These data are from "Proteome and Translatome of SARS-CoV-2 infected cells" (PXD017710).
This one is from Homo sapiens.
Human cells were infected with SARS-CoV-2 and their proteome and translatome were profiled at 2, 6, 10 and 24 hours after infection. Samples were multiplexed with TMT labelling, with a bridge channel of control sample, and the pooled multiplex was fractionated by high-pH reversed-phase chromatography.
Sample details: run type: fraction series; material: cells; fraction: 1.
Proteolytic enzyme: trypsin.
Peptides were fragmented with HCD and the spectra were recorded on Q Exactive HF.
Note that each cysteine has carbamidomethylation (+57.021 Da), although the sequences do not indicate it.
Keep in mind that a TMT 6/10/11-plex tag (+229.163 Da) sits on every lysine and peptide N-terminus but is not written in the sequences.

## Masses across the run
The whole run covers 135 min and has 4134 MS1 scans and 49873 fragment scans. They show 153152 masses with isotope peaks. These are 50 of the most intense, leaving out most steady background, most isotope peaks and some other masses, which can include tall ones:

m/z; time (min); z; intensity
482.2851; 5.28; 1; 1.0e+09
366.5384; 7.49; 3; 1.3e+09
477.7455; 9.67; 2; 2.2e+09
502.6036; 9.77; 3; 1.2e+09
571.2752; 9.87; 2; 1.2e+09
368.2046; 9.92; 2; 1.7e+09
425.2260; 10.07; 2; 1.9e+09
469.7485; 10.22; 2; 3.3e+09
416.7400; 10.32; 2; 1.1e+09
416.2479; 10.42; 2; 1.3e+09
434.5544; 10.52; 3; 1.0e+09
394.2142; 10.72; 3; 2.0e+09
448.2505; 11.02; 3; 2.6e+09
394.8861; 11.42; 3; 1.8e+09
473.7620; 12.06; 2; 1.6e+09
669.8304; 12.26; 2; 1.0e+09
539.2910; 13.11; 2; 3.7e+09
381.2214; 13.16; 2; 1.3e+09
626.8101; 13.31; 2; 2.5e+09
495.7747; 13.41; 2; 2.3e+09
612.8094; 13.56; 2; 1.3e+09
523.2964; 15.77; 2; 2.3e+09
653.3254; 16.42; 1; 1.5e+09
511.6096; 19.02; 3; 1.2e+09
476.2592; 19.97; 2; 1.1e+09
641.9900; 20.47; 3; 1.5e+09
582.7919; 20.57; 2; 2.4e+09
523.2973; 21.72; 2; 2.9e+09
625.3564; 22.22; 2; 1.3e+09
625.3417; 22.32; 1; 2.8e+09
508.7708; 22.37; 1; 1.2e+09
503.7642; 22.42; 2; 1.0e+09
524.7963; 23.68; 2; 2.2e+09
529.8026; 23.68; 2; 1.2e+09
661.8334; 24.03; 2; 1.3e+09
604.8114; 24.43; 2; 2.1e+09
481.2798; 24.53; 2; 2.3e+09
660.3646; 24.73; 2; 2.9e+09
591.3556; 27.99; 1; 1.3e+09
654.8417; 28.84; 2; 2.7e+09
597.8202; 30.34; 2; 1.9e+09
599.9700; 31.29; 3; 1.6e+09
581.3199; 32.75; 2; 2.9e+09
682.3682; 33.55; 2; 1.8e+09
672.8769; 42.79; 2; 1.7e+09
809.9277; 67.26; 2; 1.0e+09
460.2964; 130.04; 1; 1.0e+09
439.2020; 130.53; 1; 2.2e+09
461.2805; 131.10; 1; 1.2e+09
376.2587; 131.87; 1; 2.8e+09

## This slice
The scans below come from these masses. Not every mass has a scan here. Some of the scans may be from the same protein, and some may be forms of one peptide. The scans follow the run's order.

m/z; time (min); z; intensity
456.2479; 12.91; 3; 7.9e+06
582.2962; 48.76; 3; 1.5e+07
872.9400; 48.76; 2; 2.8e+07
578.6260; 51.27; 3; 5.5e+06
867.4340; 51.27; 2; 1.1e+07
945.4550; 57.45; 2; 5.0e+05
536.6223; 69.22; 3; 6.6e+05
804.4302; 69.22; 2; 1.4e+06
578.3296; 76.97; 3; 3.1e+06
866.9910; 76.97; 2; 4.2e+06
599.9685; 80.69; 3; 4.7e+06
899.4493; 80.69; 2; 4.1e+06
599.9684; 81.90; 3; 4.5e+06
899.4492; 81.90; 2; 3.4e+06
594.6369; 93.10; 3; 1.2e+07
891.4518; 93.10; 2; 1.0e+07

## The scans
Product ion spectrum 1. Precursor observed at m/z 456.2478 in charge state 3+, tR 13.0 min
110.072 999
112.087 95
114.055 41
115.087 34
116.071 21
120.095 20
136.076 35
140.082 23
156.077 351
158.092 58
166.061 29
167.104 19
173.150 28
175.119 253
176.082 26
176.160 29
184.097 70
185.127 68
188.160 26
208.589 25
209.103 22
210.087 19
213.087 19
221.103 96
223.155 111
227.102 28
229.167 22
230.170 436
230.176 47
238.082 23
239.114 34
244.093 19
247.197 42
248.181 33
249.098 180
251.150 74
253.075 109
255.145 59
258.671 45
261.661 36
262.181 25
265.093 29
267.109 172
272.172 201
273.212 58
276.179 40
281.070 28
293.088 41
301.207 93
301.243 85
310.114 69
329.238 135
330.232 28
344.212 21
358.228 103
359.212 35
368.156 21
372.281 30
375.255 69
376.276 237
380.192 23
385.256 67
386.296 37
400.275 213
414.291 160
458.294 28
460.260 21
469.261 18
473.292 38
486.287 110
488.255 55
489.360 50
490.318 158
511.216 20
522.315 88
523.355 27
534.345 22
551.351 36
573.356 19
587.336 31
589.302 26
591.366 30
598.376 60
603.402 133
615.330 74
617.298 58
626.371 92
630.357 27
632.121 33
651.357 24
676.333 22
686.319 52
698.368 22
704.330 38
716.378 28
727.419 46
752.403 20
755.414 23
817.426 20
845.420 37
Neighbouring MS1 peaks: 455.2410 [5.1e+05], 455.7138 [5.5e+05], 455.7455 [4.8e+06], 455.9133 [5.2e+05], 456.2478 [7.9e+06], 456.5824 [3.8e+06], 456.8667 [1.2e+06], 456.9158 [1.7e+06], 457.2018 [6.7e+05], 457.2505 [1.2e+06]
Labelled peaks: 175.119 [y1+ +R]; 272.172 [y2+ +P]; 385.256 [y3+ +I]; 522.315 [y4+ +H]; 261.661 [y4++]; 651.357 [y5+ +E]; 752.403 [y6+ +T]; 358.228 [b1+ +Q]; 486.287 [b2+ +Q]; 615.330 [b3+ +E]; 716.378 [b4+ +T]; 845.420 [b5+ +E]; 158.092 [y1-NH3+]; 255.145 [y2-NH3+]; 469.261 [b2-NH3+]; 698.368 [b4-H2O+]; 330.232 [a1+]; 458.294 [a2+]; 587.336 [a3+]; 817.426 [a5+]; 368.156 [internal TEH]; 380.192 [internal EHI]; 110.072 [Imm-H]; 112.087 [Imm-R-NH3]; 230.170 [intact tag]
Peptide: QQETEHIPR
Probability correct: 0.99
Source protein: Protein CIP2A (CIP2A, Q8TCG1)

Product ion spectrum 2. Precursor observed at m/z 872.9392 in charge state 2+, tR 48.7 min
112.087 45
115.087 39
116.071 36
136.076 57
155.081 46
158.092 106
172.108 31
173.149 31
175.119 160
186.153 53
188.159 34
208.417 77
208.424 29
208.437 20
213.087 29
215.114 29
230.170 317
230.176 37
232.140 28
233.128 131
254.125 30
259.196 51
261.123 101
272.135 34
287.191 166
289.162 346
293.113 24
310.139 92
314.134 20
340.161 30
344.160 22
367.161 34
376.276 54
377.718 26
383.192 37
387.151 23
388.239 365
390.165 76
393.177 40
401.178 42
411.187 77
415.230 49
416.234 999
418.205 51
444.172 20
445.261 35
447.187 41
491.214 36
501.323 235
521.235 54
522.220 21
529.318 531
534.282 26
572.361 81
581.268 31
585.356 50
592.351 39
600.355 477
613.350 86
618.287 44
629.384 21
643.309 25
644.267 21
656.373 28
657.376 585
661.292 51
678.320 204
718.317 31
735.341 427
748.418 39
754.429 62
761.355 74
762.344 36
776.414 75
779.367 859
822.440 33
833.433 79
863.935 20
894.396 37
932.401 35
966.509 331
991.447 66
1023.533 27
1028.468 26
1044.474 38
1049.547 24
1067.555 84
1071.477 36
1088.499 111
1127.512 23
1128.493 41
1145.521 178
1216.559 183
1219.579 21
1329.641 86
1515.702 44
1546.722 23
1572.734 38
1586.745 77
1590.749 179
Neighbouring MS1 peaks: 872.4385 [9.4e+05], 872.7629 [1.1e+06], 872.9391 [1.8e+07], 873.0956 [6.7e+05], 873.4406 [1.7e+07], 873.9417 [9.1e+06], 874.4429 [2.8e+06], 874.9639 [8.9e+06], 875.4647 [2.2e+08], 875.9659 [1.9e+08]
Labelled peaks: 175.119 [y1+ +R]; 232.140 [y2+ +G]; 289.162 [y3+ +G]; 418.205 [y4+ +E]; 581.268 [y5+ +Y]; 678.320 [y6+ +P]; 779.367 [y7+ +T]; 894.396 [y8+ +D]; 991.447 [y9+ +P]; 1088.499 [y10+ +P]; 1145.521 [y11+ +G]; 1216.559 [y12+ +A]; 1329.641 [y13+ +I]; 287.191 [b1+ +G]; 416.234 [b2+ +E]; 529.318 [b3+ +I]; 600.355 [b4+ +A]; 657.376 [b5+ +G]; 754.429 [b6+ +P]; 966.509 [b8+ +PD]; 1067.555 [b9+ +T]; 158.092 [y1-NH3+]; 215.114 [y2-NH3+]; 272.135 [y3-NH3+]; 401.178 [y4-NH3+]; 661.292 [y6-NH3+]; 761.355 [y7-H2O+]; 762.344 [y7-NH3+]; 1071.477 [y10-NH3+]; 1127.512 [y11-H2O+]; 1128.493 [y11-NH3+]; 1049.547 [b9-H2O+]; 259.196 [a1+]; 388.239 [a2+]; 501.323 [a3+]; 572.361 [a4+]; 629.384 [a5+]; 863.935 [prec-H2O++]; 155.081 [internal GP]; 213.087 [internal PD]; 233.128 [internal PY-CO]; 261.123 [internal PY]; 293.113 [internal YE]; 310.139 [internal PPD]; 314.134 [internal PDT]; 367.161 [internal GPPD]; 390.165 [internal PYE]; 411.187 [internal PPDT]; 447.187 [internal PYEG]; 491.214 [internal TPYE]; 112.087 [Imm-R-NH3]; 136.076 [Imm-Y]; 230.170 [intact tag]
Peptide: GEIAGPPDTPYEGGR
Probability correct: 0.99
Source protein: Ubiquitin-conjugating enzyme E2 K (UBE2K, P61086)

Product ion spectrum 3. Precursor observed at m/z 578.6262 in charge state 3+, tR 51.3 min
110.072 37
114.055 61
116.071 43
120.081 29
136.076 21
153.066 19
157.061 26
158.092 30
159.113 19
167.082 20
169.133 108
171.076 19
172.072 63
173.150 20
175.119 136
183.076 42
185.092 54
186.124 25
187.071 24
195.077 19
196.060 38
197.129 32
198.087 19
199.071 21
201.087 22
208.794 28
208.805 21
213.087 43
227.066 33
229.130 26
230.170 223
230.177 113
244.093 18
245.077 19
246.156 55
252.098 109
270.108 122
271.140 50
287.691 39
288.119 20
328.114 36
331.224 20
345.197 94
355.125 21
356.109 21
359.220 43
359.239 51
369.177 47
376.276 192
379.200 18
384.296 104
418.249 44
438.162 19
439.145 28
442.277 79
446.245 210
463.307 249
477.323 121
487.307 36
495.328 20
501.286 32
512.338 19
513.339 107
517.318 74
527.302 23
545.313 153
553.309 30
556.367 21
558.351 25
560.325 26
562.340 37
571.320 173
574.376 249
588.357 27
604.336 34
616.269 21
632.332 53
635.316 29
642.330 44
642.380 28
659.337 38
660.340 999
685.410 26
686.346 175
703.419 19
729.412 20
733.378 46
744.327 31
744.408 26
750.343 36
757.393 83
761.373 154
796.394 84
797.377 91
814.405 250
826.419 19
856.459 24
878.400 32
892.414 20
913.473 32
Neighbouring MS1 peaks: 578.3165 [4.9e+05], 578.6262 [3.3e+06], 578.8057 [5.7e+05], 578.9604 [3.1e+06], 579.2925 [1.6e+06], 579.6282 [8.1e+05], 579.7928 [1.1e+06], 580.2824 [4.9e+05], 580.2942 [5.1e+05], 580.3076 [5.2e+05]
Labelled peaks: 175.119 [y1+ +R]; 246.156 [y2+ +A]; 359.239 [y3+ +L]; 635.316 [y5+ +EM(+15.99)]; 750.343 [y6+ +D]; 878.400 [y7+ +Q]; 345.197 [b1+ +D]; 446.245 [b2+ +T]; 545.313 [b3+ +V]; 660.340 [b4+ +D]; 757.393 [b5+ +P]; 856.459 [b6+ +V]; 158.092 [y1-NH3+]; 229.130 [y2-NH3+]; 442.277 [y4-CH4SO+]; 571.320 [y5-CH4SO+]; 686.346 [y6-CH4SO+]; 814.405 [y7-CH4SO+]; 913.473 [y8-CH4SO+]; 527.302 [b3-H2O+]; 642.330 [b4-H2O+]; 418.249 [a2+]; 517.318 [a3+]; 230.170 [intact tag]
Peptide: DTVDPVQDEM(+15.99)LAR
Probability correct: 0.99
Source protein: DNA replication licensing factor MCM2 (MCM2, P49736)

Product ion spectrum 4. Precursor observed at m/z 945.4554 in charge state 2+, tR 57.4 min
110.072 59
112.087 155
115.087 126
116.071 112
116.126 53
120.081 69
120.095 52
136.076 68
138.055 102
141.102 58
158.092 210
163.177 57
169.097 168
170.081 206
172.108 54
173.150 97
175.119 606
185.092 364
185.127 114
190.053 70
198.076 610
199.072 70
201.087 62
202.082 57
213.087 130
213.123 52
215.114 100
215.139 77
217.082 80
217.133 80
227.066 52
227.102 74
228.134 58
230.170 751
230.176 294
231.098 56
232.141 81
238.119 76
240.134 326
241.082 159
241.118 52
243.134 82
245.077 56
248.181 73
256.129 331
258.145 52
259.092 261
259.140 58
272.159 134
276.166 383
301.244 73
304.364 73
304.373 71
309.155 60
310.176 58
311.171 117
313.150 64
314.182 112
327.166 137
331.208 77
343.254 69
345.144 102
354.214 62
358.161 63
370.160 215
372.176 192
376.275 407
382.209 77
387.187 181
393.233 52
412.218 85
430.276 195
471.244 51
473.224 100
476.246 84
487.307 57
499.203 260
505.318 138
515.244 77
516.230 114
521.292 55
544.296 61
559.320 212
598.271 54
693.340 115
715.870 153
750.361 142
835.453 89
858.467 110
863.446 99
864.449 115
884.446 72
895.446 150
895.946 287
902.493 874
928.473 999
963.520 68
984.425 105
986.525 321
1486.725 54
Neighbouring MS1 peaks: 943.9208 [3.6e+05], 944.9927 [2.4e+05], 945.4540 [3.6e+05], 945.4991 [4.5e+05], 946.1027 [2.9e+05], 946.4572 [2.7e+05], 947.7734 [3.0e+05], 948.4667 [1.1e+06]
Labelled peaks: none
Peptide: no confident match

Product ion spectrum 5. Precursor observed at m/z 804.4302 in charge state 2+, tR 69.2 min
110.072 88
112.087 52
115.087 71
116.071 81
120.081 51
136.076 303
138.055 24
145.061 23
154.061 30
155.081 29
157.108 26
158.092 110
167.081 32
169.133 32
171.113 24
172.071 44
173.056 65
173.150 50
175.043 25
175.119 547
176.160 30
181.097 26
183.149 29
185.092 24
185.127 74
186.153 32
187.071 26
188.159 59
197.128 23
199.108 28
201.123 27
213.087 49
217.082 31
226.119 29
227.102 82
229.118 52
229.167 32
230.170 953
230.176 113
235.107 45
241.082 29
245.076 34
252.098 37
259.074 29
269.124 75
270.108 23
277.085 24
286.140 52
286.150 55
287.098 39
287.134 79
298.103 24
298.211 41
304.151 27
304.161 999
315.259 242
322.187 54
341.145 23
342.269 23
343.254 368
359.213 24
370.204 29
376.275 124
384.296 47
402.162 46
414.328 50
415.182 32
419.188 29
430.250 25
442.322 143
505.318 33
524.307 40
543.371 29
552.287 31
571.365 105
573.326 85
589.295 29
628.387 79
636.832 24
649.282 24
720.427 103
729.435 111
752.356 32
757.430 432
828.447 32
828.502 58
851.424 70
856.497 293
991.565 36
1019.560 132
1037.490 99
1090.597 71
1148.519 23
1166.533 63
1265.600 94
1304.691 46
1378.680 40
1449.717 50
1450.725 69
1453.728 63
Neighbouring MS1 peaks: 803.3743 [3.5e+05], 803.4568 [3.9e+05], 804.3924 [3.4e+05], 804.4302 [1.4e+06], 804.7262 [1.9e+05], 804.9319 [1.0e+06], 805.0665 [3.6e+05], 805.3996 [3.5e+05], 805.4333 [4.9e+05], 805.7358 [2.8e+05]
Labelled peaks: 175.119 [y1+ +R]; 304.161 [y2+ +E]; 419.188 [y3+ +D]; 589.295 [y5+ +AV]; 752.356 [y6+ +Y]; 851.424 [y7+ +V]; 1037.490 [y9+ +GE]; 1166.533 [y10+ +E]; 1265.600 [y11+ +V]; 343.254 [b1+ +L]; 442.322 [b2+ +V]; 571.365 [b3+ +E]; 628.387 [b4+ +G]; 757.430 [b5+ +E]; 856.497 [b6+ +V]; 1019.560 [b7+ +Y]; 1090.597 [b8+ +A]; 1304.691 [b10+ +VD]; 157.108 [y1-H2O+]; 158.092 [y1-NH3+]; 286.150 [y2-H2O+]; 287.134 [y2-NH3+]; 402.162 [y3-NH3+]; 1148.519 [y10-H2O+]; 315.259 [a1+]; 414.328 [a2+]; 543.371 [a3+]; 729.435 [a5+]; 828.502 [a6+]; 991.565 [a7+]; 171.113 [internal AV]; 187.071 [internal EG]; 201.123 [internal VE-CO]; 217.082 [internal DE-CO]; 229.118 [internal VE]; 235.107 [internal YA]; 245.076 [internal DE]; 286.140 [internal VEG]; 415.182 [internal VEGE]; 112.087 [Imm-R-NH3]; 136.076 [Imm-Y]; 230.170 [intact tag]
Peptide: LVEGEVYAVDER
Probability correct: 0.99
Source protein: Gamma-glutamylaminecyclotransferase (GGACT, Q9BVM4)

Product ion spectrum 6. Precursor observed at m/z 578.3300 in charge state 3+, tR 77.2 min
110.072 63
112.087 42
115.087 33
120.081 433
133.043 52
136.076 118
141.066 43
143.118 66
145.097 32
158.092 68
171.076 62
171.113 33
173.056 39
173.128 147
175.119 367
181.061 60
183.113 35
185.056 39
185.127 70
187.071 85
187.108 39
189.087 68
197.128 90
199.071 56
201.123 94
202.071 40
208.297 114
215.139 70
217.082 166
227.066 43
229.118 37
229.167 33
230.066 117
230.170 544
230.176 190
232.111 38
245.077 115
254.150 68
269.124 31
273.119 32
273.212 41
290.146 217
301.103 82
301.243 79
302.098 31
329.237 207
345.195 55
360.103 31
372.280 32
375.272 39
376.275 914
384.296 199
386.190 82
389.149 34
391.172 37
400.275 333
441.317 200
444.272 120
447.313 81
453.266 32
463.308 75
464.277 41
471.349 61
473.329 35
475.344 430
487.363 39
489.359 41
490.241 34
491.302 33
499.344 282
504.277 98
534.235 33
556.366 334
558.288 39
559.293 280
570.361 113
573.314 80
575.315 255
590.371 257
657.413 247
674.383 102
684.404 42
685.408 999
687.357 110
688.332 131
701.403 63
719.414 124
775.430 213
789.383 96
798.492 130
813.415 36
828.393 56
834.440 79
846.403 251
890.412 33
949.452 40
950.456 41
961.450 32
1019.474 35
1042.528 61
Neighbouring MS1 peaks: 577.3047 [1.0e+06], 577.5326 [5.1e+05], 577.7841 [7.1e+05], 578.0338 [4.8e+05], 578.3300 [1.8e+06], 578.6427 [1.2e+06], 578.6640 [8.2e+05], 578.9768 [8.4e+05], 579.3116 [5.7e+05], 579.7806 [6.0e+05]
Labelled peaks: 376.275 [y1+ +K]; 475.344 [y2+ +V]; 590.371 [y3+ +D]; 719.414 [y4+ +E]; 834.440 [y5+ +D]; 329.237 [b1+ +V]; 400.275 [b2+ +A]; 499.344 [b3+ +V]; 556.366 [b4+ +G]; 685.408 [b5+ +E]; 798.492 [b6+ +L]; 701.403 [y4-H2O+]; 301.243 [a1+]; 372.280 [a2+]; 471.349 [a3+]; 657.413 [a5+]; 360.103 [internal DED]; 230.170 [intact tag]
Peptide: VAVGELTDEDVK
Probability correct: 0.99
Source protein: DNA replication licensing factor MCM2 (MCM2, P49736)
Probably co-isolated: DVDETGITVASLER/3 at m/z 578.64, with 175.119 [y1+]; 504.277 [y4+]; 559.293 [b3+]; 575.315 [y5+]; 674.383 [y6+]; 688.332 [b4+]; 775.430 [y7+]; 789.383 [b5+]; 846.403 [b6+]

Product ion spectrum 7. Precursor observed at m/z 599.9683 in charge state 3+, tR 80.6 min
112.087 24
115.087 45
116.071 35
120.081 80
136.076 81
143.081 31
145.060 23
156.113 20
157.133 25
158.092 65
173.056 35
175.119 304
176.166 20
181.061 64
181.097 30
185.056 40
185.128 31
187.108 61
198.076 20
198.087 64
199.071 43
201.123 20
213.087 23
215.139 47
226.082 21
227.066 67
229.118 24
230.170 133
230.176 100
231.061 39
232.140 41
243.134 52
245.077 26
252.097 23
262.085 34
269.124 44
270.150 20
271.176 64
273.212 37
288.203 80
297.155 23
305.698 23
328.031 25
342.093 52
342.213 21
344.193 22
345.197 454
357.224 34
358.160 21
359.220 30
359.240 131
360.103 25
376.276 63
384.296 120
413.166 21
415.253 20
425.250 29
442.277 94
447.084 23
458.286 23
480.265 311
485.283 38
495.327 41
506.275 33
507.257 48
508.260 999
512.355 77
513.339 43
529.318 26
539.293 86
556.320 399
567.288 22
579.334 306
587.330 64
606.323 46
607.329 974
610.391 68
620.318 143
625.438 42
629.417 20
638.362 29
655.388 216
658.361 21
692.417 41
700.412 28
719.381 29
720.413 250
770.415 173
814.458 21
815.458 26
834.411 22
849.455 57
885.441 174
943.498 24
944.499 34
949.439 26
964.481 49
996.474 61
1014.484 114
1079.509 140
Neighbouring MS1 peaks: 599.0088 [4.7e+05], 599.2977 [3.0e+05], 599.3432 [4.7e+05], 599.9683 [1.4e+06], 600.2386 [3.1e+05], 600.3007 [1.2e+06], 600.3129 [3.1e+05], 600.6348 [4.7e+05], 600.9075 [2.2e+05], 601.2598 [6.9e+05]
Labelled peaks: 175.119 [y1+ +R]; 288.203 [y2+ +I]; 359.240 [y3+ +A]; 506.275 [y4+ +M(+15.99)]; 620.318 [y5+ +N]; 719.381 [y6+ +V]; 834.411 [y7+ +D]; 949.439 [y8+ +D]; 345.197 [b1+ +D]; 508.260 [b2+ +Y]; 607.329 [b3+ +V]; 720.413 [b4+ +I]; 849.455 [b5+ +E]; 964.481 [b6+ +D]; 1079.509 [b7+ +D]; 158.092 [y1-NH3+]; 271.176 [y2-NH3+]; 342.213 [y3-NH3+]; 442.277 [y4-CH4SO+]; 556.320 [y5-CH4SO+]; 655.388 [y6-CH4SO+]; 770.415 [y7-CH4SO+]; 885.441 [y8-CH4SO+]; 1014.484 [y9-CH4SO+]; 480.265 [a2+]; 579.334 [a3+]; 692.417 [a4+]; 157.133 [internal AI-CO]; 185.128 [internal AI]; 215.139 [internal IE-CO]; 227.066 [internal ED-H2O]; 231.061 [internal DD]; 243.134 [internal IE]; 245.077 [internal ED]; 262.085 [internal NM(+15.99)]; 342.093 [internal EDD-H2O]; 358.160 [internal IED]; 360.103 [internal EDD]; 112.087 [Imm-R-NH3]; 136.076 [Imm-Y]; 230.170 [intact tag]
Peptide: DYVIEDDVNM(+15.99)AIR
Probability correct: 0.99
Source protein: DNA replication licensing factor MCM2 (MCM2, P49736)

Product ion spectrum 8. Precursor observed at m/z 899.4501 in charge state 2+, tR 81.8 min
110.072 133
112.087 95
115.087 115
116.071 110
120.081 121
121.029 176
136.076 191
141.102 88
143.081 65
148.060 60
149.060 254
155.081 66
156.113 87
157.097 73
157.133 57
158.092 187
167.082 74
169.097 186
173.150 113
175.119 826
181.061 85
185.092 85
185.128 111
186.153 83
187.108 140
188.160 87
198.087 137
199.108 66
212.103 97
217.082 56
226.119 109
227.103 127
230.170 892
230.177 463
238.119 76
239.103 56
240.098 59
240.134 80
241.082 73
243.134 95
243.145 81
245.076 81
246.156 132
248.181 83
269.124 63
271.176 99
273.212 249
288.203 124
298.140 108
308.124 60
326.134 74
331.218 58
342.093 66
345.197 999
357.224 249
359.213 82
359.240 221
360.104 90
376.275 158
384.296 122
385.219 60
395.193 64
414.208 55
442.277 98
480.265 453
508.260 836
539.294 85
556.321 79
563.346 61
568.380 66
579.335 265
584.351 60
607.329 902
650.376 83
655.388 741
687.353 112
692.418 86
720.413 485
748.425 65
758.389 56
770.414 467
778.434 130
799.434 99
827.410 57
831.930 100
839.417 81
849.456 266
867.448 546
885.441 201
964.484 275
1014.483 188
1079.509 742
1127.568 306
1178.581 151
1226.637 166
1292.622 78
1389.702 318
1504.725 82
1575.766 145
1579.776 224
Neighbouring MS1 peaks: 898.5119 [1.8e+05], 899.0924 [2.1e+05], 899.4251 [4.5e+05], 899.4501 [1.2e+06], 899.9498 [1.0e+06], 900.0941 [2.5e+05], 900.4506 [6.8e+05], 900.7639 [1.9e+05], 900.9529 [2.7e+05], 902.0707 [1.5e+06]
Same neutral mass as scan 7, in a different charge state. The peaks in common include scan 7's b3+, b4+, b5+, b6+, b7+, y1+, y2+ and y3+.
Labelled peaks: 175.119 [y1+ +R]; 288.203 [y2+ +I]; 359.240 [y3+ +A]; 345.197 [b1+ +D]; 508.260 [b2+ +Y]; 607.329 [b3+ +V]; 720.413 [b4+ +I]; 849.456 [b5+ +E]; 964.484 [b6+ +D]; 1079.509 [b7+ +D]; 1178.581 [b8+ +V]; 1292.622 [b9+ +N]; 158.092 [y1-NH3+]; 271.176 [y2-NH3+]; 442.277 [y4-CH4SO+]; 556.321 [y5-CH4SO+]; 655.388 [y6-CH4SO+]; 770.414 [y7-CH4SO+]; 885.441 [y8-CH4SO+]; 1014.483 [y9-CH4SO+]; 1127.568 [y10-CH4SO+]; 1226.637 [y11-CH4SO+]; 1389.702 [y12-CH4SO+]; 480.265 [a2+]; 579.335 [a3+]; 692.418 [a4+]; 867.448 [prec-CH4SO++]; 342.093 [internal EDD-H2O]; 360.104 [internal EDD]; 112.087 [Imm-R-NH3]; 136.076 [Imm-Y]; 230.170 [intact tag]
Peptide: DYVIEDDVNM(+15.99)AIR
Probability correct: 0.99
Source protein: DNA replication licensing factor MCM2 (MCM2, P49736)

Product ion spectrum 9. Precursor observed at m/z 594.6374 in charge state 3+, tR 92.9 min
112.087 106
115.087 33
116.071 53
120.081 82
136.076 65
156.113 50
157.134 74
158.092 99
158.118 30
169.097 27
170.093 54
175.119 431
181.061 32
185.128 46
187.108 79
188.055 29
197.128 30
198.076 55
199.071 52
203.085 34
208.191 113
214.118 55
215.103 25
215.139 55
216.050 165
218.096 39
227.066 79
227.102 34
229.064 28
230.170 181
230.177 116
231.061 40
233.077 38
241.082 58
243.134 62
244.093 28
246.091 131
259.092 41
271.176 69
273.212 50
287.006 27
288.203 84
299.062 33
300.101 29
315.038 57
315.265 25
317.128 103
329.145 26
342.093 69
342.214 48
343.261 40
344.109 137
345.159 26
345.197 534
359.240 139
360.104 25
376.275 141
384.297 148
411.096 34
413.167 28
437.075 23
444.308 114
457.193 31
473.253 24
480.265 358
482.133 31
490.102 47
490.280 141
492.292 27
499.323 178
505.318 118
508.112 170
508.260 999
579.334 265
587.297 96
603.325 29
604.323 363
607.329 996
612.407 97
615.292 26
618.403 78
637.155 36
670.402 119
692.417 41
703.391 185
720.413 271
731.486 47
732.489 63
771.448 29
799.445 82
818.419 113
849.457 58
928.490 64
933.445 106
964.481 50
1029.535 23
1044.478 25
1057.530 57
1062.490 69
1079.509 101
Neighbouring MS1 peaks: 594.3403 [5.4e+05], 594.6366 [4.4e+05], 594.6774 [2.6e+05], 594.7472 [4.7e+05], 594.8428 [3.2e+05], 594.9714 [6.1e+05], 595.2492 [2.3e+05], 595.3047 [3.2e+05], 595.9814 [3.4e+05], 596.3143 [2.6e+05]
Relative to scan 7, this peptide measures about 15.99 Da lighter. Recurring here: scan 7's b3+, b4+, b5+, b6+, b7+, y1+, y2+ and y3+. Shifted by that mass: that scan's y4+ to 490.280, y5+ to 604.323, y6+ to 703.391, y7+ to 818.419, y8+ to 933.445.
Labelled peaks: 175.119 [y1+ +R]; 288.203 [y2+ +I]; 359.240 [y3+ +A]; 490.280 [y4+ +M]; 604.323 [y5+ +N]; 703.391 [y6+ +V]; 818.419 [y7+ +D]; 933.445 [y8+ +D]; 1062.490 [y9+ +E]; 345.197 [b1+ +D]; 508.260 [b2+ +Y]; 607.329 [b3+ +V]; 720.413 [b4+ +I]; 849.457 [b5+ +E]; 964.481 [b6+ +D]; 1079.509 [b7+ +D]; 158.092 [y1-NH3+]; 271.176 [y2-NH3+]; 342.214 [y3-NH3+]; 473.253 [y4-NH3+]; 587.297 [y5-NH3+]; 1044.478 [y9-H2O+]; 480.265 [a2+]; 579.334 [a3+]; 692.417 [a4+]; 157.134 [internal AI-CO]; 185.128 [internal AI]; 187.108 [internal DV-CO]; 203.085 [internal MA]; 214.118 [internal VN]; 215.103 [internal DV]; 215.139 [internal IE-CO]; 218.096 [internal NM-CO]; 231.061 [internal DD]; 243.134 [internal IE]; 246.091 [internal NM]; 317.128 [internal NMA]; 329.145 [internal DVN]; 342.093 [internal EDD-H2O]; 345.159 [internal VNM]; 360.104 [internal EDD]; 112.087 [Imm-R-NH3]; 136.076 [Imm-Y]; 230.170 [intact tag]
Peptide: DYVIEDDVNMAIR
Probability correct: 0.99
Source protein: DNA replication licensing factor MCM2 (MCM2, P49736)

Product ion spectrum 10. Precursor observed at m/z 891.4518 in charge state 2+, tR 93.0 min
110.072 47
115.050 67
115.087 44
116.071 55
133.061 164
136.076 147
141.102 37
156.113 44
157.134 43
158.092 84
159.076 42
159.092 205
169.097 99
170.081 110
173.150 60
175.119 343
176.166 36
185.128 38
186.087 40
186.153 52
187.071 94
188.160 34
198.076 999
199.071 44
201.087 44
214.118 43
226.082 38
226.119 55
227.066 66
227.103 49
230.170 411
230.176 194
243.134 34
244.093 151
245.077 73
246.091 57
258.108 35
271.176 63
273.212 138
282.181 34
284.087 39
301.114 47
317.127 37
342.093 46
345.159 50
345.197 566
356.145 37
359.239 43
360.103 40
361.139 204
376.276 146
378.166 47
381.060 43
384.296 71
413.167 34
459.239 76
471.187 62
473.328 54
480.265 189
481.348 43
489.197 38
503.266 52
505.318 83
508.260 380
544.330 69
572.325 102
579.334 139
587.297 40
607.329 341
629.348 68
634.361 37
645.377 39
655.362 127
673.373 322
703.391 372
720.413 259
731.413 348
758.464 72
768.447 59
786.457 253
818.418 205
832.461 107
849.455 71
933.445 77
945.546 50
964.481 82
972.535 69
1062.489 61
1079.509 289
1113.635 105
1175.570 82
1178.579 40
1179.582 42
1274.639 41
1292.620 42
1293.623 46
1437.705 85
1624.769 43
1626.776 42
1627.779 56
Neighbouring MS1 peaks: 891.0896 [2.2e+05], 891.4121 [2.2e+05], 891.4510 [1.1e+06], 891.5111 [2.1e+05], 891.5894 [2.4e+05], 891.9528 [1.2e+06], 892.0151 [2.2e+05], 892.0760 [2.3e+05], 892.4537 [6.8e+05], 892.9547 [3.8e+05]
Same neutral mass as scan 9, in a different charge state and at about the same time. Shared peaks include scan 9's b6+, b7+, y1+, y3+, y6+, y7+, y8+ and y9+.
Labelled peaks: 175.119 [y1+ +R]; 359.239 [y3+ +AI]; 703.391 [y6+ +VNM]; 818.418 [y7+ +D]; 933.445 [y8+ +D]; 1062.489 [y9+ +E]; 1175.570 [y10+ +I]; 1274.639 [y11+ +V]; 1437.705 [y12+ +Y]; 345.197 [b1+ +D]; 508.260 [b2+ +Y]; 607.329 [b3+ +V]; 720.413 [b4+ +I]; 849.455 [b5+ +E]; 964.481 [b6+ +D]; 1079.509 [b7+ +D]; 1178.579 [b8+ +V]; 1292.620 [b9+ +N]; 158.092 [y1-NH3+]; 271.176 [y2-NH3+]; 587.297 [y5-NH3+]; 480.265 [a2+]; 579.334 [a3+]; 317.127 [internal NMA]; 342.093 [internal EDD-H2O]; 345.159 [internal VNM]; 360.103 [internal EDD]; 136.076 [Imm-Y]; 230.170 [intact tag]; 1179.582 [b8+ 13C]; 1293.623 [b9+ 13C]
Peptide: DYVIEDDVNMAIR
Probability correct: 0.99
Source protein: DNA replication licensing factor MCM2 (MCM2, P49736)

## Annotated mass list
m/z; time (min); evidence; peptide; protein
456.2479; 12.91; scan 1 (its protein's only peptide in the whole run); QQETEHIPR; CIP2A (rests on one peptide)
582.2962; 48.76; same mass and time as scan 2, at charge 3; GEIAGPPDTPYEGGR; UBE2K
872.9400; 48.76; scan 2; GEIAGPPDTPYEGGR; UBE2K
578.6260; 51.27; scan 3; DTVDPVQDEM(+15.99)LAR; MCM2
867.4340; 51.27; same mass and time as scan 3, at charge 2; DTVDPVQDEM(+15.99)LAR; MCM2
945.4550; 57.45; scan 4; unlabelled; -
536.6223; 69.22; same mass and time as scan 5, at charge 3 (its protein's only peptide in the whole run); LVEGEVYAVDER; GGACT (rests on one peptide)
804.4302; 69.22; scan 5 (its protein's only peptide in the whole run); LVEGEVYAVDER; GGACT (rests on one peptide)
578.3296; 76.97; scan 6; VAVGELTDEDVK; MCM2
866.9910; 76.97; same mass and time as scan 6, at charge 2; VAVGELTDEDVK; MCM2
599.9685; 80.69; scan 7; DYVIEDDVNM(+15.99)AIR; MCM2
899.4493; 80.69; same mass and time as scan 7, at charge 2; DYVIEDDVNM(+15.99)AIR; MCM2
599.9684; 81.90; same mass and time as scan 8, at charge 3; DYVIEDDVNM(+15.99)AIR; MCM2
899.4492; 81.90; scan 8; DYVIEDDVNM(+15.99)AIR; MCM2
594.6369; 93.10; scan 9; DYVIEDDVNMAIR; MCM2
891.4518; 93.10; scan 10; DYVIEDDVNMAIR; MCM2

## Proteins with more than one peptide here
- Scans 3, 6, 7, 8, 9 and 10: 3 peptides of DNA replication licensing factor MCM2 (MCM2, P49736). These scans cover residues 451-462, 665-677 and 784-796 of its 904 residues.